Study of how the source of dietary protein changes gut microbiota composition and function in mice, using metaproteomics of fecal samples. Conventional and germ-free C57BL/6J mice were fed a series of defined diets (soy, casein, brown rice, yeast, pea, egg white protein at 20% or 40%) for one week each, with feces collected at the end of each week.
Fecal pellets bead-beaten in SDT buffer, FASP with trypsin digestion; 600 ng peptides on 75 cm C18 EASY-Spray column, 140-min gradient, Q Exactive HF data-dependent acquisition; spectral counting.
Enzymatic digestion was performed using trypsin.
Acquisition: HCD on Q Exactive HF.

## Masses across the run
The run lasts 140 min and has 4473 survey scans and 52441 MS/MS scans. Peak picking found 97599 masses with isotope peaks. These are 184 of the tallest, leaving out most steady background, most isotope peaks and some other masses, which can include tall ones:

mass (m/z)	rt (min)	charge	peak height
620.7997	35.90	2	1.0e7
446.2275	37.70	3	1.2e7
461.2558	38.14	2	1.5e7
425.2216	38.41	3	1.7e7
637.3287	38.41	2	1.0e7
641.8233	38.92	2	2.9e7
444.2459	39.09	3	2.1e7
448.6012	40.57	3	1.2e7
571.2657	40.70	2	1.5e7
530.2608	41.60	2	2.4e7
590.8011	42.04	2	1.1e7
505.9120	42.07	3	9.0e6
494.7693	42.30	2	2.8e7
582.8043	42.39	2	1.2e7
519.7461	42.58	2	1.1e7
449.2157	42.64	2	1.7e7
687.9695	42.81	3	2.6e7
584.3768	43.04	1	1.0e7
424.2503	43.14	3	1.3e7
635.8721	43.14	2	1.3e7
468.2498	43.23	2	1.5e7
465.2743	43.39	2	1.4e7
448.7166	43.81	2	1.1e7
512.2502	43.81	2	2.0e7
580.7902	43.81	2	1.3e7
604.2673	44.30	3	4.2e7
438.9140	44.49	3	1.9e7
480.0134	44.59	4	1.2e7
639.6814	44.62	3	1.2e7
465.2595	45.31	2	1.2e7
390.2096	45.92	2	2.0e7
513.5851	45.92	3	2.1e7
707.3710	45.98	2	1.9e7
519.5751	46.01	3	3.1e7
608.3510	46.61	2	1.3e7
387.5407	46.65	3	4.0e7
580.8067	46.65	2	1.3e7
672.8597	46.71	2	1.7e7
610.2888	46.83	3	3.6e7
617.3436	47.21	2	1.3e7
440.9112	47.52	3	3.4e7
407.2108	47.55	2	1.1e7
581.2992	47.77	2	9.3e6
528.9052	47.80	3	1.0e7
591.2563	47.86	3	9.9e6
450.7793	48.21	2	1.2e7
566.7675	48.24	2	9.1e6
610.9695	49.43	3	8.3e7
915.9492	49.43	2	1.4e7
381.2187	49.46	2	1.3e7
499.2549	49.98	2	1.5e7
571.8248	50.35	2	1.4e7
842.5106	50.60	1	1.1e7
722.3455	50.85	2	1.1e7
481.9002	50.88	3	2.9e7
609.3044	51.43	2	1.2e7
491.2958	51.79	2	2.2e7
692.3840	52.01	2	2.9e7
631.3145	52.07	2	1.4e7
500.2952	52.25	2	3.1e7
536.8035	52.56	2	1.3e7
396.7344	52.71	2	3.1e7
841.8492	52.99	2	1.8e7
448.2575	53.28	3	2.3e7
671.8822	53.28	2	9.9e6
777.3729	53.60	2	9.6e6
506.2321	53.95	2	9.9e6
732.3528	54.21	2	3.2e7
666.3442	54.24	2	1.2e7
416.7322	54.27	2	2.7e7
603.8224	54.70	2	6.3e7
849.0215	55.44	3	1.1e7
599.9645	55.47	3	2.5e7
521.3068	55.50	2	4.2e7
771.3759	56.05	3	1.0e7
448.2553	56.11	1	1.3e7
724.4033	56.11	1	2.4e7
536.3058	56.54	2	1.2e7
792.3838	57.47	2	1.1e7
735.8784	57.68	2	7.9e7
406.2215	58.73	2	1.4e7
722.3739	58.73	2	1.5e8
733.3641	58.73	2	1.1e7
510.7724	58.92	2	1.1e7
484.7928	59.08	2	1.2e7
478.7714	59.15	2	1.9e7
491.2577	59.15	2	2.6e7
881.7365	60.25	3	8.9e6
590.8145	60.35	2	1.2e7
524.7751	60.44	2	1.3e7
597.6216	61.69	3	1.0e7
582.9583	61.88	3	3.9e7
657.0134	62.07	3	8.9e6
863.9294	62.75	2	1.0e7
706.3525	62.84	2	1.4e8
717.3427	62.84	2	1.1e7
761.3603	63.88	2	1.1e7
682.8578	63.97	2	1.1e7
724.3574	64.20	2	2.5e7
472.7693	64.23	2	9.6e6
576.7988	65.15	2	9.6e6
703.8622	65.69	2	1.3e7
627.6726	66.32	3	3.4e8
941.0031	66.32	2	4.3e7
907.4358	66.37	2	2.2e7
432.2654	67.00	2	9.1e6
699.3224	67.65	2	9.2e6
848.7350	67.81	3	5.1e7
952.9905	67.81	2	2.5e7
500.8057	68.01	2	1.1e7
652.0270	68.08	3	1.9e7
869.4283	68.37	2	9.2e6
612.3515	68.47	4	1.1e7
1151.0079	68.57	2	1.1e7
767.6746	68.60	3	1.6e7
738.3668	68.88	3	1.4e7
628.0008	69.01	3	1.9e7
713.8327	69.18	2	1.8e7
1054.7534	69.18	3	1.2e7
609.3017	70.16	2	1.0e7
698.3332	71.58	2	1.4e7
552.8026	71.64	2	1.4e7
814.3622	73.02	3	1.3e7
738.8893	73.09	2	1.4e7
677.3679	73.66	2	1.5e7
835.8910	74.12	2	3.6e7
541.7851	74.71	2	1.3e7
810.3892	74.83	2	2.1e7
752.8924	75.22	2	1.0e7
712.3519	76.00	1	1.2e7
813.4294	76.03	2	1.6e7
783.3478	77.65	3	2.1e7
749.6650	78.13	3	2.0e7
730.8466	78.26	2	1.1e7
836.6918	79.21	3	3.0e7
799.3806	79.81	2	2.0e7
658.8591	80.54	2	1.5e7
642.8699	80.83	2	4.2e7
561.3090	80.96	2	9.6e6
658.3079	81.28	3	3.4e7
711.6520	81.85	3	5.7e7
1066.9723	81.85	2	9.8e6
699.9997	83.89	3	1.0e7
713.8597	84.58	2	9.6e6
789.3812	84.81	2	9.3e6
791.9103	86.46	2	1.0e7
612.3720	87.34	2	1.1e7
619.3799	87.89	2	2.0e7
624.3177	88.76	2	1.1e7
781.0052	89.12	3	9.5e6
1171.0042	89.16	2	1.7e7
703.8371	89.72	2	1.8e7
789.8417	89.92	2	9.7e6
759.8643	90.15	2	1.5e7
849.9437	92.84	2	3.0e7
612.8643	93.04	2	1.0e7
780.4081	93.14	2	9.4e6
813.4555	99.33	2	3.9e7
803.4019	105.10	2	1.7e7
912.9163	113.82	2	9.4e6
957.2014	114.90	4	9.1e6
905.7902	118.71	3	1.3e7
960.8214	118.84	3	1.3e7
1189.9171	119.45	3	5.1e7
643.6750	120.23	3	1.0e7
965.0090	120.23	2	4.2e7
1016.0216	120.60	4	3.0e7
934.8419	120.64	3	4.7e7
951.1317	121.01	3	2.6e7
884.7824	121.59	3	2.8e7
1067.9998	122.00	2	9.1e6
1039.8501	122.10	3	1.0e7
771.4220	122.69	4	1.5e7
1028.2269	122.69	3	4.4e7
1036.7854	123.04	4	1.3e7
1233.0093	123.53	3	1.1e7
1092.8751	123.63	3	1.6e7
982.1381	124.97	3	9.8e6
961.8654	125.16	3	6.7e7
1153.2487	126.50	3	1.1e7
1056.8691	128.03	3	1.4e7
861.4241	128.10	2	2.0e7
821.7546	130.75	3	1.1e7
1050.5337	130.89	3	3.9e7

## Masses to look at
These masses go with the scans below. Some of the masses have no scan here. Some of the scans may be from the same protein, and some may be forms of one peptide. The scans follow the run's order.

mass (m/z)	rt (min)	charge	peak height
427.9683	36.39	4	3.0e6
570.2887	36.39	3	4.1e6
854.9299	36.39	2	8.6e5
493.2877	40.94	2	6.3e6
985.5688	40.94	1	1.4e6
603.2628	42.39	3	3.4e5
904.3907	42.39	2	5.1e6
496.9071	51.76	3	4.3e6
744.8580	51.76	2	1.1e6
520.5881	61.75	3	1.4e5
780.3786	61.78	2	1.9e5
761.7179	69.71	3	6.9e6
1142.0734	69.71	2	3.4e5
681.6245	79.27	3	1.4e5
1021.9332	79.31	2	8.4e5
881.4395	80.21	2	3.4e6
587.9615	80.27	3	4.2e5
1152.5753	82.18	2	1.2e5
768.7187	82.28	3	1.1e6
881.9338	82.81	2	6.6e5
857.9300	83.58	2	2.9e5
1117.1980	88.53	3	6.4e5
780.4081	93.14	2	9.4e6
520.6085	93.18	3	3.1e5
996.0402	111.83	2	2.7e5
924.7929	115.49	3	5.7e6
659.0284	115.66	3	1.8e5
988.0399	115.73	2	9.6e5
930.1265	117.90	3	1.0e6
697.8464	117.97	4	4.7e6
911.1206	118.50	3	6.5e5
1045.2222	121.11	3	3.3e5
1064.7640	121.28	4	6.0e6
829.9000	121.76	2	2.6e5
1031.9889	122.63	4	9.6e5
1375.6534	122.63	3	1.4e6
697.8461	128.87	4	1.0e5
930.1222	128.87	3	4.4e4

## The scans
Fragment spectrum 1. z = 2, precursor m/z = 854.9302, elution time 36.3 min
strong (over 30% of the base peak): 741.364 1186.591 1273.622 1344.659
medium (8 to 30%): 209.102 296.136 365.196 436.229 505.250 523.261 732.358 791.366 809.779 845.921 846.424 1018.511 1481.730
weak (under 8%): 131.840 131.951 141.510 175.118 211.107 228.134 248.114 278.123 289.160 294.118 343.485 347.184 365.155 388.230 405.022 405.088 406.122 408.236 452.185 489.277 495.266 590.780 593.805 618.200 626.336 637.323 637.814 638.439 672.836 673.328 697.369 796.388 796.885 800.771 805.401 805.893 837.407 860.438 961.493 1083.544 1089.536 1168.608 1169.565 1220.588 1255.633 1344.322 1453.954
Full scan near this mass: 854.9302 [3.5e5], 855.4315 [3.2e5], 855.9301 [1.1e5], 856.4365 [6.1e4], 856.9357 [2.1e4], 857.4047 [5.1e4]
Proposed sequence: VQHASPAGTYAHTVNR (confidence 99%)
Protein: Alkaline phosphatase (Alpi, F8VPQ6, Mus musculus)
Annotated peaks: 175.118 -> y(1)+, 209.102 -> internal HA, 211.107 -> b(2)-NH3+, 228.134 -> b(2)+, 278.123 -> internal HAS-H2O, 289.160 -> y(2)+, 296.136 -> internal HAS, 347.184 -> b(3)-H2O+, 365.196 -> b(3)+, 388.230 -> y(3)+, 408.236 -> a(4)+, 436.229 -> b(4)+, 489.277 -> y(4)+, 495.266 -> a(5)+, 505.250 -> b(5)-H2O+, 523.261 -> b(5)+, 593.805 -> y(11)++, 626.336 -> y(5)+, 637.323 -> y(12)++, 672.836 -> y(13)++, 673.328 -> b(7)-H2O+, 697.369 -> y(6)+, 732.358 -> y(14)-H2O++, 741.364 -> y(14)++, 796.388 -> y(15)-H2O++, 796.885 -> y(15)-NH3++, 805.401 -> y(15)++, 845.921 -> precursor-H2O++, 846.424 -> precursor-NH3++, 860.438 -> y(7)+, 961.493 -> y(8)+, 1018.511 -> y(9)+, 1089.536 -> y(10)+, 1168.608 -> y(11)-H2O+, 1169.565 -> y(11)-NH3+, 1186.591 -> y(11)+, 1220.588 -> b(12)+, 1255.633 -> y(12)-H2O+, 1273.622 -> y(12)+, 1344.659 -> y(13)+, 1481.730 -> y(14)+

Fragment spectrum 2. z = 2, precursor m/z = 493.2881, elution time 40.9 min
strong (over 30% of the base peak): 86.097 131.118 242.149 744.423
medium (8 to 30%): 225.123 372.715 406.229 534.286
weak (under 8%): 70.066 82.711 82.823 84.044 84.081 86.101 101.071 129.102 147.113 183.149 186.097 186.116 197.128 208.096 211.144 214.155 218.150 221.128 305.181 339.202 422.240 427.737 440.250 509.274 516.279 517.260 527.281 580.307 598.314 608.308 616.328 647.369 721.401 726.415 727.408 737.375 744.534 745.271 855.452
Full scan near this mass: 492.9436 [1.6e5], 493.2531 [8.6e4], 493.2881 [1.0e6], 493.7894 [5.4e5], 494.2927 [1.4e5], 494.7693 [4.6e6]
Proposed sequence: LQPIQTSAK (confidence 99%)
Protein: Alkaline phosphatase (Alpi, F8VPQ6, Mus musculus)
Annotated peaks: 70.066 -> immonium P, 84.044 -> immonium Q-NH3, 84.081 -> immonium K-NH3, 86.097 -> immonium L/I, 101.071 -> immonium Q, 129.102 -> y(1)-H2O+, 147.113 -> y(1)+, 183.149 -> internal PI-CO, 211.144 -> internal PI, 214.155 -> a(2)+, 218.150 -> y(2)+, 225.123 -> b(2)-NH3+, 242.149 -> b(2)+, 305.181 -> y(3)+, 339.202 -> b(3)+, 372.715 -> y(7)++, 406.229 -> y(4)+, 427.737 -> y(8)-H2O++, 440.250 -> internal PIQT, 516.279 -> y(5)-H2O+, 517.260 -> y(5)-NH3+, 527.281 -> internal PIQTS, 534.286 -> y(5)+, 598.314 -> internal PIQTSA, 647.369 -> y(6)+, 726.415 -> y(7)-H2O+, 744.423 -> y(7)+, 855.452 -> y(8)-NH3+

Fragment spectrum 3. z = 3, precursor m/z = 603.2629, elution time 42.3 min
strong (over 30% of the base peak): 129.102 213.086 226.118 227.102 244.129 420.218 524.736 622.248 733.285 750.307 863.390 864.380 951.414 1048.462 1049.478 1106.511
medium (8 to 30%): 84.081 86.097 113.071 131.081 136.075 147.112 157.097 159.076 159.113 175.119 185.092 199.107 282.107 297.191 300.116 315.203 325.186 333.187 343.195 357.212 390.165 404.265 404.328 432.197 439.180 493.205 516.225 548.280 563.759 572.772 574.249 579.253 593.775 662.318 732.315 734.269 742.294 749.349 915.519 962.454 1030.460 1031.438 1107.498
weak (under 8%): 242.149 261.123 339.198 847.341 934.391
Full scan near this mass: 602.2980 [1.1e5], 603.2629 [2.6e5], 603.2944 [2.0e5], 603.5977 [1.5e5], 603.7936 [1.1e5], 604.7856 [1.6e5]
Proposed sequence: GTPDPEYPSDSNQSGTR (confidence 99%)
Protein: Alkaline phosphatase (Alpi, F8VPQ6, Mus musculus)
Annotated peaks: 131.081 -> a(2)+, 136.075 -> immonium Y, 159.076 -> b(2)+, 175.119 -> y(1)+, 282.107 -> internal PSD-H2O, 300.116 -> internal PSD, 333.187 -> y(3)+, 390.165 -> internal PEY, 420.218 -> y(4)+, 439.180 -> internal PDPE, 516.225 -> y(10)-NH3++, 524.736 -> y(10)++, 548.280 -> y(5)+, 574.249 -> internal PEYPS, 662.318 -> y(6)+, 742.294 -> b(7)-H2O+, 749.349 -> y(7)+, 847.341 -> y(8)-NH3+, 864.380 -> y(8)+, 934.391 -> y(9)-NH3+, 951.414 -> y(9)+, 1030.460 -> y(10)-H2O+, 1031.438 -> y(10)-NH3+, 1048.462 -> y(10)+
Further peaks fit a co-eluting peptide: VGSVLQEGC[+57.0215]EK (2+), giving 147.112 -> y(1)+, 157.097 -> b(2)+, 244.129 -> b(3)+, 343.195 -> b(4)+, 493.205 -> y(4)+, 622.248 -> y(5)+, 750.307 -> y(6)+, 863.390 -> y(7)+, 962.454 -> y(8)+, 1106.511 -> y(10)+

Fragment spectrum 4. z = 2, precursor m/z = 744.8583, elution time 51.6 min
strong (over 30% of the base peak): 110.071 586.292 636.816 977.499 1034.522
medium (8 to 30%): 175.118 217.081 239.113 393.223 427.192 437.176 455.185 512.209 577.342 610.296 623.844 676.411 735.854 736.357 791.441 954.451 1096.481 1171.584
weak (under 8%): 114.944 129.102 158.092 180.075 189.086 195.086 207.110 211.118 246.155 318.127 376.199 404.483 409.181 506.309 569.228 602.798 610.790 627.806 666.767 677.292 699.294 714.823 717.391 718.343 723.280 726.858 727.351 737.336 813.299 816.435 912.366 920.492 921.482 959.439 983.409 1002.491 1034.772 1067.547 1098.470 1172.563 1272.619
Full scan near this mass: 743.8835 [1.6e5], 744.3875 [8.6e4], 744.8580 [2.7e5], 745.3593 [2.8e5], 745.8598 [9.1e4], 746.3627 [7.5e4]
Proposed sequence: SETHGGEDVAIFAR (confidence 99%)
Protein: Alkaline phosphatase (Alpi, F8VPQ6, Mus musculus)
Annotated peaks: 110.071 -> immonium H, 158.092 -> y(1)-NH3+, 175.118 -> y(1)+, 189.086 -> a(2)+, 195.086 -> internal HG, 211.118 -> internal TH-CO, 217.081 -> b(2)+, 239.113 -> internal TH, 246.155 -> y(2)+, 318.127 -> b(3)+, 376.199 -> y(3)-NH3+, 393.223 -> y(3)+, 427.192 -> a(4)+, 437.176 -> b(4)-H2O+, 455.185 -> b(4)+, 506.309 -> y(4)+, 512.209 -> b(5)+, 569.228 -> b(6)+, 577.342 -> y(5)+, 586.292 -> y(11)++, 627.806 -> y(12)-H2O++, 636.816 -> y(12)++, 676.411 -> y(6)+, 735.854 -> precursor-H2O++, 736.357 -> precursor-H2O++ isotope, 791.441 -> y(7)+, 813.299 -> b(8)+, 912.366 -> b(9)+, 920.492 -> y(8)+, 977.499 -> y(9)+, 983.409 -> b(10)+, 1034.522 -> y(10)+, 1096.481 -> b(11)+, 1171.584 -> y(11)+, 1272.619 -> y(12)+

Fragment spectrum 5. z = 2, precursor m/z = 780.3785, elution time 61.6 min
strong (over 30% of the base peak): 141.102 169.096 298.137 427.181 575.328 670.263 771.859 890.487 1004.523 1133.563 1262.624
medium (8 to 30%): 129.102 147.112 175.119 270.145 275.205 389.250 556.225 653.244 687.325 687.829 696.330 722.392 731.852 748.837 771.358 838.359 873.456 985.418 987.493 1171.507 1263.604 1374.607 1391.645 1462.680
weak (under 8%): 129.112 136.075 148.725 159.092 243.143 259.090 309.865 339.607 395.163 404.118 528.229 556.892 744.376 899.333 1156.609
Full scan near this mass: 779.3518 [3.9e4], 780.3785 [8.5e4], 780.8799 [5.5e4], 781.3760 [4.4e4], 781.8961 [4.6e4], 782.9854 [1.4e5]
Proposed sequence: PAEEENPAFWNKK (confidence 99%)
Protein: Alkaline phosphatase (Alpi, F8VPQ6, Mus musculus)
Annotated peaks: 129.102 -> y(1)-H2O+, 141.102 -> a(2)+, 147.112 -> y(1)+, 159.092 -> immonium W, 169.096 -> b(2)+, 243.143 -> internal NK, 259.090 -> internal EE, 270.145 -> a(3)+, 275.205 -> y(2)+, 298.137 -> b(3)+, 389.250 -> y(3)+, 427.181 -> b(4)+, 528.229 -> a(5)+, 556.225 -> b(5)+, 575.328 -> y(4)+, 653.244 -> b(6)-NH3+, 670.263 -> b(6)+, 687.325 -> y(11)-H2O++, 687.829 -> y(11)-NH3++, 696.330 -> y(11)++, 722.392 -> y(5)+, 731.852 -> y(12)++, 744.376 -> internal PAFWNK, 771.358 -> precursor-H2O++, 771.859 -> precursor-NH3++, 838.359 -> b(8)+, 873.456 -> y(7)-NH3+, 890.487 -> y(7)+, 985.418 -> b(9)+, 987.493 -> y(8)-NH3+, 1004.523 -> y(8)+, 1133.563 -> y(9)+, 1171.507 -> b(10)+, 1262.624 -> y(10)+, 1374.607 -> y(11)-NH3+, 1391.645 -> y(11)+, 1462.680 -> y(12)+

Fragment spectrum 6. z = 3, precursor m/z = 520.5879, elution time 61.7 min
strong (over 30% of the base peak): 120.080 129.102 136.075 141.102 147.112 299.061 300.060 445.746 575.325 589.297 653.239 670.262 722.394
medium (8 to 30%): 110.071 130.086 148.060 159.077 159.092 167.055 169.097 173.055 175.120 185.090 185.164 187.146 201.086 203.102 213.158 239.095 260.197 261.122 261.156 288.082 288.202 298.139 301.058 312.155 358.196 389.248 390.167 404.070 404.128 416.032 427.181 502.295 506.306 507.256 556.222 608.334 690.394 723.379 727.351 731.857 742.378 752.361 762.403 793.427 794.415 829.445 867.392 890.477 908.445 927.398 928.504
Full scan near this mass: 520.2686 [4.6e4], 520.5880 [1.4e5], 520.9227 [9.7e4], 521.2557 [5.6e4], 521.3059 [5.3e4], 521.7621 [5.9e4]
Same neutral mass as scan 5, at another charge and at about the same time. The peaks in common include that scan's b(5)+, b(6)+, y(1)+, y(3)+, y(4)+, y(5)+, y(7)+ and y(12)++.
Proposed sequence: PAEEENPAFWNKK (confidence 99%)
Protein: Alkaline phosphatase (Alpi, F8VPQ6, Mus musculus)
Annotated peaks: 120.080 -> immonium F, 129.102 -> y(1)-H2O+, 130.086 -> y(1)-NH3+, 141.102 -> a(2)+, 147.112 -> y(1)+, 159.092 -> immonium W, 169.097 -> b(2)+, 201.086 -> internal AE, 298.139 -> b(3)+, 389.248 -> y(3)+, 427.181 -> b(4)+, 445.746 -> y(7)++, 556.222 -> b(5)+, 575.325 -> y(4)+, 653.239 -> b(6)-NH3+, 670.262 -> b(6)+, 722.394 -> y(5)+, 731.857 -> y(12)++, 793.427 -> y(6)+, 890.477 -> y(7)+

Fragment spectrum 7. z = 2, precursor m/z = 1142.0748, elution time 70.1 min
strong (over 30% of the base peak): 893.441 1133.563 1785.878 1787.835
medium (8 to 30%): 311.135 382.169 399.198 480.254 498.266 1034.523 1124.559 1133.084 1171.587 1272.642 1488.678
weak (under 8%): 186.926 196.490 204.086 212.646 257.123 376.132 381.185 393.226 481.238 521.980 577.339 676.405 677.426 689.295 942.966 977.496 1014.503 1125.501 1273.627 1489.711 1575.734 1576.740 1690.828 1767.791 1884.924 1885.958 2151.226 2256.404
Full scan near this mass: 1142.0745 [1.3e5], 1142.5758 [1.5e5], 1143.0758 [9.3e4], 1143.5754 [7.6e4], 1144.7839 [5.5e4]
Compared with scan 4, the neutral mass is about 794.43 Da heavier. Shared peaks include scan 4's y(3)+, y(5)+, y(6)+, y(9)+, y(10)+, y(11)+ and y(12)+.
Proposed sequence: QQAAVPLSSETHGGEDVAIFAR (confidence 99%)
Protein: Alkaline phosphatase (Alpi, F8VPQ6, Mus musculus)
Annotated peaks: 257.123 -> b(2)+, 311.135 -> b(3)-NH3+, 381.185 -> b(4)-H2O+, 382.169 -> b(4)-NH3+, 393.226 -> y(3)+, 399.198 -> b(4)+, 480.254 -> b(5)-H2O+, 481.238 -> b(5)-NH3+, 498.266 -> b(5)+, 577.339 -> y(5)+, 676.405 -> y(6)+, 893.441 -> y(17)++, 942.966 -> y(18)++, 977.496 -> y(9)+, 1034.523 -> y(10)+, 1133.084 -> precursor-H2O++, 1133.563 -> precursor-NH3++, 1171.587 -> y(11)+, 1272.642 -> y(12)+, 1488.678 -> y(14)+, 1575.734 -> y(15)+, 1576.740 -> y(15)+ isotope, 1785.878 -> y(17)+, 1884.924 -> y(18)+

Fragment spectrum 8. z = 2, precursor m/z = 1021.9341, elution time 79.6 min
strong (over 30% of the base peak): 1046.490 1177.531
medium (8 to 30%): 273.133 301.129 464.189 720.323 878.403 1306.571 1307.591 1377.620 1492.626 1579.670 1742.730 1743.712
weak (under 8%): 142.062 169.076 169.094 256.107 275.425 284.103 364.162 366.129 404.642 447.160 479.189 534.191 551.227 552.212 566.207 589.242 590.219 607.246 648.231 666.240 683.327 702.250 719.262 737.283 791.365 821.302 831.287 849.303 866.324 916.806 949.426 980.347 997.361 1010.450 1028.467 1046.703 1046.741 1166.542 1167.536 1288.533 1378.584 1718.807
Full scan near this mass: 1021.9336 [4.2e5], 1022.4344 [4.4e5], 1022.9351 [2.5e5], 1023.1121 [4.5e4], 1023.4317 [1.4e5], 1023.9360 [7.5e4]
Proposed sequence: NWYSDAEMPASALQDGC[+57.0215]K (confidence 99%)
Protein: Alkaline phosphatase (Alpi, F8VPQ6, Mus musculus)
Annotated peaks: 273.133 -> a(2)+, 284.103 -> b(2)-NH3+, 301.129 -> b(2)+, 364.162 -> y(3)+, 366.129 -> internal YSD, 447.160 -> b(3)-NH3+, 464.189 -> b(3)+, 479.189 -> y(4)+, 534.191 -> b(4)-NH3+, 551.227 -> b(4)+, 589.242 -> y(5)-H2O+, 590.219 -> y(5)-NH3+, 607.246 -> y(5)+, 648.231 -> b(5)-H2O+, 666.240 -> b(5)+, 719.262 -> b(6)-H2O+, 720.323 -> y(6)+, 737.283 -> b(6)+, 791.365 -> y(7)+, 849.303 -> b(7)-NH3+, 866.324 -> b(7)+, 878.403 -> y(8)+, 949.426 -> y(9)+, 980.347 -> b(8)-NH3+, 997.361 -> b(8)+, 1028.467 -> y(10)-H2O+, 1046.490 -> y(10)+, 1177.531 -> y(11)+, 1288.533 -> y(12)-H2O+, 1306.571 -> y(12)+, 1377.620 -> y(13)+, 1492.626 -> y(14)+, 1579.670 -> y(15)+, 1742.730 -> y(16)+

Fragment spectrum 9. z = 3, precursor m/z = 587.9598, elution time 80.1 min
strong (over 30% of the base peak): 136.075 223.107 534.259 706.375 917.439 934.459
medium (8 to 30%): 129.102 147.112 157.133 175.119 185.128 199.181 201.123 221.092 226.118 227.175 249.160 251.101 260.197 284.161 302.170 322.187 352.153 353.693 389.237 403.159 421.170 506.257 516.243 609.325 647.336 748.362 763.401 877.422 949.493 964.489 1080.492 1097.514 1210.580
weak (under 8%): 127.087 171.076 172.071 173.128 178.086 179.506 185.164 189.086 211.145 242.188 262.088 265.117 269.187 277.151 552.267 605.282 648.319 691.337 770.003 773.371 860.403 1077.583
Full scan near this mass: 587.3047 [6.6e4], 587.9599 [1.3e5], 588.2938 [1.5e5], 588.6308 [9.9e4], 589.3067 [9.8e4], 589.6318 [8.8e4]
Proposed sequence: SYTSILYGNGPGYELK (confidence 99%)
Protein: Alkaline phosphatase (Alpi, F8VPQ6, Mus musculus)
Annotated peaks: 129.102 -> y(1)-H2O+, 136.075 -> immonium Y, 147.112 -> y(1)+, 171.076 -> internal TS-H2O, 172.071 -> internal GN, 173.128 -> internal SI-CO, 189.086 -> internal TS, 199.181 -> internal IL-CO, 201.123 -> internal SI, 221.092 -> internal YG, 223.107 -> a(2)+, 227.175 -> internal IL, 242.188 -> y(2)-H2O+, 251.101 -> b(2)+, 260.197 -> y(2)+, 265.117 -> internal YT, 284.161 -> internal TSI-H2O, 302.170 -> internal TSI, 352.153 -> b(3)+, 353.693 -> y(6)++, 389.237 -> y(3)+, 421.170 -> b(4)-H2O+, 534.259 -> b(5)-H2O+, 552.267 -> b(5)+, 609.325 -> y(5)+, 647.336 -> b(6)-H2O+, 706.375 -> y(6)+, 763.401 -> y(7)+, 860.403 -> y(8)-NH3+, 917.439 -> y(9)-NH3+, 934.459 -> y(9)+, 1080.492 -> y(10)-NH3+, 1097.514 -> y(10)+, 1210.580 -> b(12)+

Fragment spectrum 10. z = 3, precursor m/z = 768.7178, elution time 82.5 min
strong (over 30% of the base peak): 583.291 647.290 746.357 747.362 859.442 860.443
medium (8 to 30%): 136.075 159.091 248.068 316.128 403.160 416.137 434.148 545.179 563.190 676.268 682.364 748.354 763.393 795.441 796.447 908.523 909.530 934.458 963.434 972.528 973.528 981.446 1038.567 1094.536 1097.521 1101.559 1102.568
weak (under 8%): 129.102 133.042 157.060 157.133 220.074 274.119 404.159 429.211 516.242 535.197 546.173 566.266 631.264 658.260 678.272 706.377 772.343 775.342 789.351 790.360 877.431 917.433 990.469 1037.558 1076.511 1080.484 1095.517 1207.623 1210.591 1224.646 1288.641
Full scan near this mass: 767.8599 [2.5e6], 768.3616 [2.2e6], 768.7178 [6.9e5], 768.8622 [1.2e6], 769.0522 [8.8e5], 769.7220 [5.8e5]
Relative to scan 9, this peptide measures about 542.27 Da heavier. The peaks in common include that scan's y(6)+, y(7)+, y(9)+ and y(10)+. Moved by the same mass: scan 9's b(5)+ to 1094.536 (b(10)+ here).
Proposed sequence: ALDDKSYTSILYGNGPGYELK (confidence 90%)
Protein: Alkaline phosphatase (Alpi, F8VPQ6, Mus musculus)
Annotated peaks: 129.102 -> y(1)-H2O+, 136.075 -> immonium Y, 157.133 -> a(2)+, 706.377 -> y(6)+, 746.357 -> y(7)-NH3+, 763.393 -> y(7)+, 859.442 -> y(8)-H2O+, 877.431 -> y(8)+, 917.433 -> y(9)-NH3+, 934.458 -> y(9)+, 963.434 -> b(9)-H2O+, 981.446 -> b(9)+, 1076.511 -> b(10)-H2O+, 1080.484 -> y(10)-NH3+, 1094.536 -> b(10)+, 1097.521 -> y(10)+, 1207.623 -> b(11)+, 1210.591 -> y(11)+
Further peaks fit a co-eluting peptide: C[+57.0215]SWEILVPNM[+15.9949]NR (2+), giving 248.068 -> b(2)+, 434.148 -> b(3)+, 563.190 -> b(4)+, 647.290 -> y(5)+, 676.268 -> b(5)+, 789.351 -> b(6)+, 972.528 -> y(8)+, 1101.559 -> y(9)+

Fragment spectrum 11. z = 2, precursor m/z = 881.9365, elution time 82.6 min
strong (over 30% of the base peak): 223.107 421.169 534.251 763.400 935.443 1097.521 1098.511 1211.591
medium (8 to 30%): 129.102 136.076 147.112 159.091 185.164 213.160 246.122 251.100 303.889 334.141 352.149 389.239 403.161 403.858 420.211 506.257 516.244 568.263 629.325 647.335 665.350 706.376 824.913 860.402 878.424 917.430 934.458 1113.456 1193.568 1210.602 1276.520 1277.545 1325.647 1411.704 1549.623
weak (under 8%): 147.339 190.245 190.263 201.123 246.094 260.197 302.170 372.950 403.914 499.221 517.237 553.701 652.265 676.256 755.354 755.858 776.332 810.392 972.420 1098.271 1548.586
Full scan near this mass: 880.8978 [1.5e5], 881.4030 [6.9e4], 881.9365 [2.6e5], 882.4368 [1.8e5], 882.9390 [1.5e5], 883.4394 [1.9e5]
Relative to scan 9, this peptide measures about 1.00 Da heavier. Recurring here: that scan's b(2)+, b(3)+, y(1)+, y(2)+, y(3)+, y(6)+ and y(7)+. Shifted by that mass: that scan's y(9)+ to 935.443, y(10)+ to 1098.511.
Proposed sequence: SYTSILYGN[+0.9840]GPGYELK (confidence 90%)
Protein: Alkaline phosphatase (Alpi, F8VPQ6, Mus musculus)
Annotated peaks: 129.102 -> y(1)-H2O+, 136.076 -> immonium Y, 147.112 -> y(1)+, 201.123 -> internal SI, 223.107 -> a(2)+, 251.100 -> b(2)+, 260.197 -> y(2)+, 302.170 -> internal TSI, 334.141 -> b(3)-H2O+, 352.149 -> b(3)+, 389.239 -> y(3)+, 421.169 -> b(4)-H2O+, 534.251 -> b(5)-H2O+, 647.335 -> b(6)-H2O+, 665.350 -> b(6)+, 706.376 -> y(6)+, 763.400 -> y(7)+, 810.392 -> b(7)-H2O+, 878.424 -> y(8)+, 917.430 -> y(9)-H2O+, 935.443 -> y(9)+, 1098.511 -> y(10)+, 1211.591 -> y(11)+, 1411.704 -> y(13)+

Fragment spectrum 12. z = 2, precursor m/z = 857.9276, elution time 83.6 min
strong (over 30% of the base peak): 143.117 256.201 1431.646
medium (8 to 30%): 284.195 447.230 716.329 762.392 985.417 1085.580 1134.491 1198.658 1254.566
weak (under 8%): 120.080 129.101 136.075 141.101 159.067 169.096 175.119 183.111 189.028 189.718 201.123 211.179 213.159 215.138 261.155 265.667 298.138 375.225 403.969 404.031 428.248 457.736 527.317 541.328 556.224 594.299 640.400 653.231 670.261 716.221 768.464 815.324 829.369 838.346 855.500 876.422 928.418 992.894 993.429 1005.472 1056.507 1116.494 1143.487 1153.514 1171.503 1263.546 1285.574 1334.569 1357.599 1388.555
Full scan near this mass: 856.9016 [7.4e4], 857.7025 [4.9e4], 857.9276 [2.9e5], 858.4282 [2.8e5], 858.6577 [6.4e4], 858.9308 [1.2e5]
Proposed sequence: GIIPAEEENPAFWNK (confidence 99%)
Protein: Alkaline phosphatase (Alpi, F8VPQ6, Mus musculus)
Annotated peaks: 120.080 -> immonium F, 129.101 -> y(1)-H2O+, 141.101 -> internal PA-CO, 143.117 -> a(2)+, 169.096 -> internal PA, 256.201 -> a(3)+, 261.155 -> y(2)+, 284.195 -> b(3)+, 298.138 -> internal PAE, 447.230 -> y(3)+, 556.224 -> internal PAEEE, 594.299 -> y(4)+, 670.261 -> internal PAEEEN, 716.329 -> y(12)++, 762.392 -> y(6)+, 876.422 -> y(7)+, 1005.472 -> y(8)+, 1116.494 -> y(9)-H2O+, 1263.546 -> y(10)+, 1334.569 -> y(11)+, 1431.646 -> y(12)+

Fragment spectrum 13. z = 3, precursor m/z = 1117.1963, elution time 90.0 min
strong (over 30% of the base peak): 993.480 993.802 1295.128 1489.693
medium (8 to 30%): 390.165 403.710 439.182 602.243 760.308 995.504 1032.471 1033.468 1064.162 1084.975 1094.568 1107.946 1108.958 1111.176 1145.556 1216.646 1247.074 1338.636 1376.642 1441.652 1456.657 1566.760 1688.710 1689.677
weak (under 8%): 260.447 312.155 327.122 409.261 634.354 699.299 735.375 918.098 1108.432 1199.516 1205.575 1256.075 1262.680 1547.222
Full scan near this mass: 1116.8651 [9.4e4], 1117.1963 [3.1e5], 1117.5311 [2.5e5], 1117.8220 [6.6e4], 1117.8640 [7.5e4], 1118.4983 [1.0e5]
Proposed sequence: GTPDPEYPSDSNQSGTRLDDQNLVQTWLSK isolated at M+1 (confidence 60%)
Protein: Alkaline phosphatase (Alpi, F8VPQ6, Mus musculus), if the peptide is right
Annotated peaks: 390.165 -> internal PEY, 602.243 -> internal PDPEY, 634.354 -> y(5)+, 760.308 -> b(7)+, 1064.162 -> y(28)+++, 1111.176 -> precursor-NH3+++, 1145.556 -> y(20)++, 1216.646 -> y(10)+, 1295.128 -> y(23)++, 1376.642 -> y(24)++, 1489.693 -> y(26)++, 1547.222 -> y(27)++

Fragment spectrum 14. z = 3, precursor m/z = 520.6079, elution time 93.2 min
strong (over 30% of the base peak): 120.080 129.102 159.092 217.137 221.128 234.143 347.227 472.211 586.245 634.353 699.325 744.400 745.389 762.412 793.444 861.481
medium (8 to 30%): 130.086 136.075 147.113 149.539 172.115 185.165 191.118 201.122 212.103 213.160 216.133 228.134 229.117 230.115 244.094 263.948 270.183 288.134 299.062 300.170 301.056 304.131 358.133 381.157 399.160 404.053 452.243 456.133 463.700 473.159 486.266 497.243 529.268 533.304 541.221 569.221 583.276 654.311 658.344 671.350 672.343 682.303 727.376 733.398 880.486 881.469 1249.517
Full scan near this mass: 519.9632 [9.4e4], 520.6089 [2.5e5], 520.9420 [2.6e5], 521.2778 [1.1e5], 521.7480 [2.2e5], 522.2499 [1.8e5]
Proposed sequence: LDDQNLVQTWLSK (confidence 99%)
Protein: Alkaline phosphatase (Alpi, F8VPQ6, Mus musculus)
Annotated peaks: 129.102 -> y(1)-H2O+, 130.086 -> y(1)-NH3+, 147.113 -> y(1)+, 159.092 -> immonium W, 185.165 -> internal LV-CO, 201.122 -> a(2)+, 213.160 -> internal LV, 216.133 -> y(2)-H2O+, 228.134 -> internal NL, 229.117 -> b(2)+, 234.143 -> y(2)+, 244.094 -> internal DQ, 288.134 -> internal TW, 300.170 -> internal WL, 347.227 -> y(3)+, 358.133 -> internal DQN, 473.159 -> internal DDQN, 533.304 -> y(4)+, 569.221 -> b(5)-NH3+, 586.245 -> b(5)+, 634.353 -> y(5)+, 682.303 -> b(6)-NH3+, 699.325 -> b(6)+, 744.400 -> y(6)-H2O+, 745.389 -> y(6)-NH3+, 762.412 -> y(6)+, 861.481 -> y(7)+

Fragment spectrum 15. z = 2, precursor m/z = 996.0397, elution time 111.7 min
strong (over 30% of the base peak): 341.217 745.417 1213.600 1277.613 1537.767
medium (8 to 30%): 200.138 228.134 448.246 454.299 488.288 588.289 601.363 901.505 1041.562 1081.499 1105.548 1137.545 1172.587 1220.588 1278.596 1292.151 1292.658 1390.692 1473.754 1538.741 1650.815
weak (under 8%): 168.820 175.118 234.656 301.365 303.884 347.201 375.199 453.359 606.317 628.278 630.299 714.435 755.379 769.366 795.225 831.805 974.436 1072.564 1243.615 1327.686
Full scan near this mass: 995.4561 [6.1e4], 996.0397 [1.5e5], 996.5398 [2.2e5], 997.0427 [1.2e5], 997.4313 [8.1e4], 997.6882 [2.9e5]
Proposed sequence: NLIIFLGDGM[+15.9949]GVPTVTATR (confidence 99%)
Protein: Alkaline phosphatase (Alpi, F8VPQ6, Mus musculus)
Annotated peaks: 175.118 -> y(1)+, 200.138 -> a(2)+, 228.134 -> b(2)+, 341.217 -> b(3)+, 347.201 -> y(3)+, 448.246 -> y(4)+, 454.299 -> b(4)+, 601.363 -> b(5)+, 630.299 -> y(13)-H2O++, 745.417 -> y(7)+, 901.505 -> y(9)+, 1041.562 -> y(11)-CH4SO+, 1105.548 -> y(11)+, 1220.588 -> y(12)+, 1277.613 -> y(13)+, 1390.692 -> y(14)+, 1473.754 -> y(15)-CH4SO+, 1537.767 -> y(15)+

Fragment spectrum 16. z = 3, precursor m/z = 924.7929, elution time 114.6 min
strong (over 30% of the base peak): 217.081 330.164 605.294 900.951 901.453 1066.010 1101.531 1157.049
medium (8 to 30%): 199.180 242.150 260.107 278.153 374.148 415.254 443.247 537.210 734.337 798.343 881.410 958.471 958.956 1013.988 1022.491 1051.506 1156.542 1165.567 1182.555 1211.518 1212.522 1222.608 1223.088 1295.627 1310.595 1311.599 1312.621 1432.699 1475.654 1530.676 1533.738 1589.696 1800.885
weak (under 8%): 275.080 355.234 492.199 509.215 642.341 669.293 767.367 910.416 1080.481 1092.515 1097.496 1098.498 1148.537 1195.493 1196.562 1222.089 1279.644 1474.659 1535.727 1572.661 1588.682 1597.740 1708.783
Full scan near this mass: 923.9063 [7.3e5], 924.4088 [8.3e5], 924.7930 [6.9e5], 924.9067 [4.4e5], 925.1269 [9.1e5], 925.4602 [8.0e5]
Proposed sequence: SELIQASQDPAVTHLMGLFEPTEMK (confidence 99%)
Protein: Alkaline phosphatase (Alpi, F8VPQ6, Mus musculus)
Annotated peaks: 217.081 -> b(2)+, 242.150 -> internal IQ, 278.153 -> y(2)+, 330.164 -> b(3)+, 355.234 -> internal LIQ, 415.254 -> a(4)+, 443.247 -> b(4)+, 605.294 -> y(5)+, 642.341 -> b(6)+, 734.337 -> y(6)+, 767.367 -> y(13)++, 881.410 -> y(7)+, 900.951 -> y(16)++, 901.453 -> y(16)++ isotope, 958.471 -> y(17)++, 1013.988 -> y(18)-NH3++, 1022.491 -> y(18)++, 1051.506 -> y(9)+, 1066.010 -> y(19)++, 1092.515 -> y(20)-H2O++, 1101.531 -> y(20)++, 1156.542 -> y(21)-H2O++, 1157.049 -> y(21)-NH3++, 1165.567 -> y(21)++, 1182.555 -> y(10)+, 1222.089 -> y(22)++, 1222.608 -> b(12)-NH3+, 1295.627 -> y(11)+, 1432.699 -> y(12)+, 1533.738 -> y(13)+, 1800.885 -> y(16)+

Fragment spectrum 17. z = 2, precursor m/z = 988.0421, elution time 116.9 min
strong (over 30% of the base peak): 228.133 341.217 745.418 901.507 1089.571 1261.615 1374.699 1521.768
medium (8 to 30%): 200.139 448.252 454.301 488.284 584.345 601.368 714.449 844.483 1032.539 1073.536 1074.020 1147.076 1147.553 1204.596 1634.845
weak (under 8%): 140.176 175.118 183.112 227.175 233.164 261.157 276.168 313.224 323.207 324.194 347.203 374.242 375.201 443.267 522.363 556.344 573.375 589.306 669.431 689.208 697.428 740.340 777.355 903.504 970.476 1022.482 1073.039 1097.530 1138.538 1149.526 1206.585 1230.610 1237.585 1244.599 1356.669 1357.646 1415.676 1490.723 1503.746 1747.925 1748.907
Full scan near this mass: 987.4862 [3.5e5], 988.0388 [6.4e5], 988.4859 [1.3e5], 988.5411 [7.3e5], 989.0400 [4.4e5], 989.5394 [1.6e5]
Against scan 15, this peptide measures about 16.00 Da lighter. Shared peaks include that scan's b(3)+, b(4)+, b(5)+, y(1)+, y(3)+, y(4)+, y(7)+ and y(9)+. Shifted by that mass: scan 15's y(11)+ to 1089.571, y(12)+ to 1204.596, y(13)+ to 1261.615, y(14)+ to 1374.699, y(15)+ to 1521.768.
Proposed sequence: NLIIFLGDGMGVPTVTATR (confidence 99%)
Protein: Alkaline phosphatase (Alpi, F8VPQ6, Mus musculus)
Annotated peaks: 175.118 -> y(1)+, 200.139 -> a(2)+, 227.175 -> internal LI, 228.133 -> b(2)+, 233.164 -> internal IF-CO, 261.157 -> internal IF, 276.168 -> y(2)+, 313.224 -> a(3)+, 323.207 -> b(3)-H2O+, 324.194 -> b(3)-NH3+, 341.217 -> b(3)+, 347.203 -> y(3)+, 374.242 -> internal IIF, 448.252 -> y(4)+, 454.301 -> b(4)+, 573.375 -> a(5)+, 584.345 -> b(5)-NH3+, 601.368 -> b(5)+, 697.428 -> b(6)-NH3+, 714.449 -> b(6)+, 745.418 -> y(7)+, 844.483 -> y(8)+, 901.507 -> y(9)+, 1032.539 -> y(10)+, 1089.571 -> y(11)+, 1204.596 -> y(12)+, 1244.599 -> y(13)-NH3+, 1261.615 -> y(13)+, 1374.699 -> y(14)+, 1503.746 -> y(15)-H2O+, 1521.768 -> y(15)+, 1634.845 -> y(16)+, 1747.925 -> y(17)+

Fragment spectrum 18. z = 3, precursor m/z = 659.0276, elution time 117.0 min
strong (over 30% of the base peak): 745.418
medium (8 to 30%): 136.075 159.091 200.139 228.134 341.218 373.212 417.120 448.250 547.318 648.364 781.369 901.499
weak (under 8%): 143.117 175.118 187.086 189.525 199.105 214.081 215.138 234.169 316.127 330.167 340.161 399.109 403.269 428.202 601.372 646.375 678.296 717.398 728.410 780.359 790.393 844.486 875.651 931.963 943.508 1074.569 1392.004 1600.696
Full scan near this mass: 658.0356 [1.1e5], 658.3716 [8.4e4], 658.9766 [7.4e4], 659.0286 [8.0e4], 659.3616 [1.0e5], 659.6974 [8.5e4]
Same neutral mass as scan 17, at another charge and at about the same time. The peaks in common include that scan's b(2)+, b(3)+, b(5)+, y(1)+, y(4)+, y(7)+, y(8)+ and y(9)+.
Proposed sequence: NLIIFLGDGMGVPTVTATR (confidence 99%)
Protein: Alkaline phosphatase (Alpi, F8VPQ6, Mus musculus)
Annotated peaks: 175.118 -> y(1)+, 199.105 -> internal PT, 200.139 -> a(2)+, 228.134 -> b(2)+, 341.218 -> b(3)+, 373.212 -> y(7)++, 448.250 -> y(4)+, 547.318 -> y(5)+, 601.372 -> b(5)+, 648.364 -> y(6)+, 745.418 -> y(7)+, 844.486 -> y(8)+, 901.499 -> y(9)+, 1074.569 -> b(10)+

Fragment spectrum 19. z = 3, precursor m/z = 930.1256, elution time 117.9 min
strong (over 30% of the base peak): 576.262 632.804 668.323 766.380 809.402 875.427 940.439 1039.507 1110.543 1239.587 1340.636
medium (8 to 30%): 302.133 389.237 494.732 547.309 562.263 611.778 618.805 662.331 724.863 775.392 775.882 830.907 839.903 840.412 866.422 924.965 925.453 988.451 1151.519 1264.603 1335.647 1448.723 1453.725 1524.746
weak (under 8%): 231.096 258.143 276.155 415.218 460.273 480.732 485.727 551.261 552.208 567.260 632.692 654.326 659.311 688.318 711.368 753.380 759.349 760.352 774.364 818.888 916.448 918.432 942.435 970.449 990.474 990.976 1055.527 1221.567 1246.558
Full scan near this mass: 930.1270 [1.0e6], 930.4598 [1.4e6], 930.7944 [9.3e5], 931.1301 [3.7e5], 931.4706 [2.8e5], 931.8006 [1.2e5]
Proposed sequence: IDQGHHAGTAYLALTEAVMFDSAIEK (confidence 99%)
Protein: Alkaline phosphatase (Alpi, F8VPQ6, Mus musculus)
Annotated peaks: 231.096 -> internal TE, 258.143 -> y(2)-H2O+, 276.155 -> y(2)+, 302.133 -> internal TEA, 389.237 -> y(3)+, 415.218 -> internal ALTE, 460.273 -> y(4)+, 485.727 -> b(10)-H2O++, 494.732 -> b(10)++, 547.309 -> y(5)+, 551.261 -> b(5)+, 567.260 -> b(11)-H2O++, 576.262 -> b(11)++, 611.778 -> y(11)-NH3++, 632.804 -> b(12)++, 659.311 -> b(13)-H2O++, 662.331 -> y(6)+, 668.323 -> b(13)++, 688.318 -> b(6)+, 724.863 -> b(14)++, 759.349 -> b(7)+, 766.380 -> b(15)-H2O++, 775.392 -> b(15)++, 809.402 -> y(7)+, 830.907 -> b(16)-H2O++, 839.903 -> b(16)++, 840.412 -> b(16)++ isotope, 866.422 -> b(17)-H2O++, 875.427 -> b(17)++, 916.448 -> b(18)-NH3++, 924.965 -> b(18)++, 940.439 -> y(8)+, 970.449 -> b(10)-H2O+, 988.451 -> b(10)+, 990.474 -> b(19)++, 990.976 -> b(19)++ isotope, 1039.507 -> y(9)+, 1110.543 -> y(10)+, 1151.519 -> b(11)+, 1221.567 -> y(11)-H2O+, 1239.587 -> y(11)+, 1264.603 -> b(12)+, 1335.647 -> b(13)+, 1340.636 -> y(12)+, 1448.723 -> b(14)+, 1453.725 -> y(13)+, 1524.746 -> y(14)+

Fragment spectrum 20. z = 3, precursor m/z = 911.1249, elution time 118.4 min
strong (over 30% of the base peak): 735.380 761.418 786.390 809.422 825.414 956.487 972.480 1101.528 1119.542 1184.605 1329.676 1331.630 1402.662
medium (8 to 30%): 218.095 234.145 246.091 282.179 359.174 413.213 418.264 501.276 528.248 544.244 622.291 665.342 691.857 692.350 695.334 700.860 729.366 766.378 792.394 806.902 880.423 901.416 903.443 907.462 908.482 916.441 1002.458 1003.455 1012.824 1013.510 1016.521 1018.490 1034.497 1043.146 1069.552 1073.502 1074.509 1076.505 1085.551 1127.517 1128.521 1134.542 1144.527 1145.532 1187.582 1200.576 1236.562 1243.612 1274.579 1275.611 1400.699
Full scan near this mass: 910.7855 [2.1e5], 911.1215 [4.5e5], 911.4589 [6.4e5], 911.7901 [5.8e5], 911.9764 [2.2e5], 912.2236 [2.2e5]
Proposed sequence: GQLEGHLGPETPLAMDLFPYM[+15.9949]ALSK (confidence 98%)
Protein: Alkaline phosphatase (Alpi, F8VPQ6, Mus musculus)
Annotated peaks: 234.145 -> y(2)+, 282.179 -> internal PLA, 413.213 -> y(7)++, 418.264 -> y(4)+, 528.248 -> internal PLAMD, 622.291 -> b(6)+, 665.342 -> b(13)++, 691.857 -> b(14)-H2O++, 692.350 -> b(14)-NH3++, 700.860 -> b(14)++, 735.380 -> b(7)+, 761.418 -> y(7)-CH4SO+, 766.378 -> b(15)++, 792.394 -> b(8)+, 806.902 -> y(14)++, 825.414 -> y(7)+, 880.423 -> b(17)++, 908.482 -> y(8)-CH4SO+, 972.480 -> y(8)+, 1018.490 -> b(10)+, 1085.551 -> y(9)+, 1101.528 -> b(11)-H2O+, 1119.542 -> b(11)+, 1200.576 -> y(10)+, 1329.676 -> b(13)+, 1331.630 -> y(11)+, 1400.699 -> b(14)+, 1402.662 -> y(12)+

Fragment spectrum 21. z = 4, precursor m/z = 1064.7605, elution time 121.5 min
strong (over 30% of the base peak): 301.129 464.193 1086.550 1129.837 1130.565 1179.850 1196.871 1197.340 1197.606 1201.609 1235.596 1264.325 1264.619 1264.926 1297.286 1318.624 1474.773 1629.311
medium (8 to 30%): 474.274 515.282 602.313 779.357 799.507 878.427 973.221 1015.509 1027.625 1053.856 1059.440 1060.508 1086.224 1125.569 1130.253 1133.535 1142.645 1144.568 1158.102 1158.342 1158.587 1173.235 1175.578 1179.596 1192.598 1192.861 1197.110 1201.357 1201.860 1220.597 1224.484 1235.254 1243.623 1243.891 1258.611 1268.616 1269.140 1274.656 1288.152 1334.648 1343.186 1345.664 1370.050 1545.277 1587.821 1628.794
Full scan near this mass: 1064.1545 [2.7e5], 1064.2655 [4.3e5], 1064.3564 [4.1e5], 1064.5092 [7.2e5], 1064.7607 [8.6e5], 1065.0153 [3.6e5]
Proposed sequence: NWYSDAEMPASALQDGC[+57.0215]KDIATQ[+0.9840]LISNMDIDVILGGGRK isolated at M+2 (confidence 75%) or NWYSDAEMPASALQDGC[+57.0215]KDIATQLISN[+0.9840]MDIDVILGGGRK isolated at M+2 (confidence 10%)
Protein: Alkaline phosphatase (Alpi, F8VPQ6, Mus musculus)
Annotated peaks (first sequence): 301.129 -> b(2)+, 464.193 -> b(3)+, 474.274 -> y(5)+, 799.507 -> y(8)+, 1027.625 -> y(10)+, 1086.550 -> y(31)+++, 1130.253 -> y(32)+++, 1142.645 -> y(11)+, 1173.235 -> y(33)+++, 1235.254 -> y(35)+++, 1235.596 -> y(35)+++ isotope, 1288.152 -> y(24)++, 1318.624 -> y(37)+++, 1345.664 -> y(25)++, 1474.773 -> y(14)+, 1545.277 -> y(29)++, 1587.821 -> y(15)+, 1629.311 -> y(31)++

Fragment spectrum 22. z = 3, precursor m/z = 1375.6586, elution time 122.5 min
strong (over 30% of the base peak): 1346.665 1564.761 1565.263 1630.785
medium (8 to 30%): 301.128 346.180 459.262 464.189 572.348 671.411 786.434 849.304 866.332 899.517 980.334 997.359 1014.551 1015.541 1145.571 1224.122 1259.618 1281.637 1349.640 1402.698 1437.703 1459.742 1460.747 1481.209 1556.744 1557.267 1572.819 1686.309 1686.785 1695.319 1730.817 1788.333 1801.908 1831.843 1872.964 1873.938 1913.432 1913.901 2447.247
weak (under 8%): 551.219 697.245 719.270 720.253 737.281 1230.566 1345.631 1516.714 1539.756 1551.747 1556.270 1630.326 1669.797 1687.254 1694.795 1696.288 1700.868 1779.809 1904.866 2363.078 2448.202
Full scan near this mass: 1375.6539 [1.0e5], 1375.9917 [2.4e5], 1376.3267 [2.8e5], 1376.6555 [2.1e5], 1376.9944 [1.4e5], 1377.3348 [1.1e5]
Relative to scan 8, this peptide measures about 2082.10 Da heavier. The peaks in common include that scan's b(2)+, b(3)+, b(4)+, b(6)+, b(7)+ and b(8)+.
Proposed sequence: NWYSDAEMPASALQDGC[+57.0215]KDIATQLISNMDIDVILGGGR (confidence 90%)
Protein: Alkaline phosphatase (Alpi, F8VPQ6, Mus musculus)
Annotated peaks: 301.128 -> b(2)+, 346.180 -> y(4)+, 459.262 -> y(5)+, 464.189 -> b(3)+, 551.219 -> b(4)+, 572.348 -> y(6)+, 671.411 -> y(7)+, 719.270 -> b(6)-H2O+, 720.253 -> b(6)-NH3+, 737.281 -> b(6)+, 786.434 -> y(8)+, 849.304 -> b(7)-NH3+, 866.332 -> b(7)+, 899.517 -> y(9)+, 980.334 -> b(8)-NH3+, 997.359 -> b(8)+, 1014.551 -> y(10)+, 1145.571 -> y(11)+, 1259.618 -> y(12)+, 1346.665 -> y(13)+, 1459.742 -> y(14)+, 1460.747 -> y(14)+ isotope, 1556.270 -> y(30)-NH3++, 1564.761 -> y(30)++, 1565.263 -> y(30)++ isotope, 1572.819 -> y(15)+, 1630.326 -> y(31)++, 1686.309 -> y(32)-NH3++, 1694.795 -> y(32)++, 1700.868 -> y(16)+, 1801.908 -> y(17)+, 1872.964 -> y(18)+

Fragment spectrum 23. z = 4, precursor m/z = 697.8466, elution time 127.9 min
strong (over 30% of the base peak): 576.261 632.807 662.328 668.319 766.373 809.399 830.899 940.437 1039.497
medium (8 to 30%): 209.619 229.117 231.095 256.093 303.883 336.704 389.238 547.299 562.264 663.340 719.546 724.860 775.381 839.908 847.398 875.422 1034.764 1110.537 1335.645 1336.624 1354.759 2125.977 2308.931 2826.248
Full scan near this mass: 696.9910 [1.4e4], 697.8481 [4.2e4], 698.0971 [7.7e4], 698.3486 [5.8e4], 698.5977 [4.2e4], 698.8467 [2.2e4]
The same neutral mass as scan 19, at another charge, but 10 min later. Shared peaks include that scan's b(17)++, y(3)+, y(5)+, y(6)+, y(7)+, y(8)+, y(9)+ and y(10)+.
Proposed sequence: IDQGHHAGTAYLALTEAVMFDSAIEK (confidence 99%)
Protein: Alkaline phosphatase (Alpi, F8VPQ6, Mus musculus)
Annotated peaks: 229.117 -> b(2)+, 231.095 -> internal TE, 389.238 -> y(3)+, 547.299 -> y(5)+, 576.261 -> b(11)++, 632.807 -> b(12)++, 662.328 -> y(6)+, 668.319 -> b(13)++, 724.860 -> b(14)++, 766.373 -> b(15)-H2O++, 775.381 -> b(15)++, 809.399 -> y(7)+, 830.899 -> b(16)-H2O++, 839.908 -> b(16)++, 875.422 -> b(17)++, 940.437 -> y(8)+, 1039.497 -> y(9)+, 1110.537 -> y(10)+, 1335.645 -> b(13)+

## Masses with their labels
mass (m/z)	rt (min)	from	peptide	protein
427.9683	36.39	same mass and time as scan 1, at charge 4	VQHASPAGTYAHTVNR	Alpi
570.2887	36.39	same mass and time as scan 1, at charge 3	VQHASPAGTYAHTVNR	Alpi
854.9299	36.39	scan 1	VQHASPAGTYAHTVNR	Alpi
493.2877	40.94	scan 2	LQPIQTSAK	Alpi
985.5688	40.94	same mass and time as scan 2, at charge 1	LQPIQTSAK	Alpi
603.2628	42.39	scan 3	GTPDPEYPSDSNQSGTR	Alpi
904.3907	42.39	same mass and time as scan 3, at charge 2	GTPDPEYPSDSNQSGTR	Alpi
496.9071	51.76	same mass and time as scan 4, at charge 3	SETHGGEDVAIFAR	Alpi
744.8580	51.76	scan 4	SETHGGEDVAIFAR	Alpi
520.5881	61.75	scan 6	PAEEENPAFWNKK	Alpi
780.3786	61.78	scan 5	PAEEENPAFWNKK	Alpi
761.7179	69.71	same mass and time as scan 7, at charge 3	QQAAVPLSSETHGGEDVAIFAR	Alpi
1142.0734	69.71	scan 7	QQAAVPLSSETHGGEDVAIFAR	Alpi
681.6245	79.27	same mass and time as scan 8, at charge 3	NWYSDAEMPASALQDGC[+57.0215]K	Alpi
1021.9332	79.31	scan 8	NWYSDAEMPASALQDGC[+57.0215]K	Alpi
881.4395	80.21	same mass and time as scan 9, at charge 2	SYTSILYGNGPGYELK	Alpi
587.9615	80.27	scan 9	SYTSILYGNGPGYELK	Alpi
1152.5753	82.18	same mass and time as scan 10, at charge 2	ALDDKSYTSILYGNGPGYELK	Alpi
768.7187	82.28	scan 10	ALDDKSYTSILYGNGPGYELK	Alpi
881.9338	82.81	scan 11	SYTSILYGN[+0.9840]GPGYELK	Alpi
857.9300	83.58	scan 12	GIIPAEEENPAFWNK	Alpi
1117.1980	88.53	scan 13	GTPDPEYPSDSNQSGTRLDDQNLVQTWLSK isolated at M+1 (uncertain)	Alpi, if the peptide is right
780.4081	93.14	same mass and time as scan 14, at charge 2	LDDQNLVQTWLSK	Alpi
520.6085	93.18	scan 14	LDDQNLVQTWLSK	Alpi
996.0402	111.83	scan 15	NLIIFLGDGM[+15.9949]GVPTVTATR	Alpi
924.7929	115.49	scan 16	SELIQASQDPAVTHLMGLFEPTEMK	Alpi
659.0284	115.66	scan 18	NLIIFLGDGMGVPTVTATR	Alpi
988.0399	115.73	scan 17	NLIIFLGDGMGVPTVTATR	Alpi
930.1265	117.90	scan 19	IDQGHHAGTAYLALTEAVMFDSAIEK	Alpi
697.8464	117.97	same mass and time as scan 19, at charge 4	IDQGHHAGTAYLALTEAVMFDSAIEK	Alpi
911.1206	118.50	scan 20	GQLEGHLGPETPLAMDLFPYM[+15.9949]ALSK	Alpi
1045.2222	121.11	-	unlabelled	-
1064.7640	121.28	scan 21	NWYSDAEMPASALQDGC[+57.0215]KDIATQ[+0.9840]LISNMDIDVILGGGRK isolated at M+2 (uncertain)	Alpi
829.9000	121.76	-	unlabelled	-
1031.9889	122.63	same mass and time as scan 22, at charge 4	NWYSDAEMPASALQDGC[+57.0215]KDIATQLISNMDIDVILGGGR	Alpi
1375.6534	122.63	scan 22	NWYSDAEMPASALQDGC[+57.0215]KDIATQLISNMDIDVILGGGR	Alpi
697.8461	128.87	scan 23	IDQGHHAGTAYLALTEAVMFDSAIEK	Alpi
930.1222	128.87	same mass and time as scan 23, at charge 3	IDQGHHAGTAYLALTEAVMFDSAIEK	Alpi

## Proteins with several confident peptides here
- Scans 1, 2, 3, 4, 5, 6, 7, 8, 9, 10, 11, 12, 14, 15, 16, 17, 18, 19, 20, 21, 22 and 23: 17 peptides of Alkaline phosphatase (Alpi, F8VPQ6, Mus musculus). These scans cover residues 20-35, 46-73, 77-101, 171-225, 231-260, 271-295, 335-360, 402-422 and 441-462 of its 554 residues. Scan 13 may belong here too.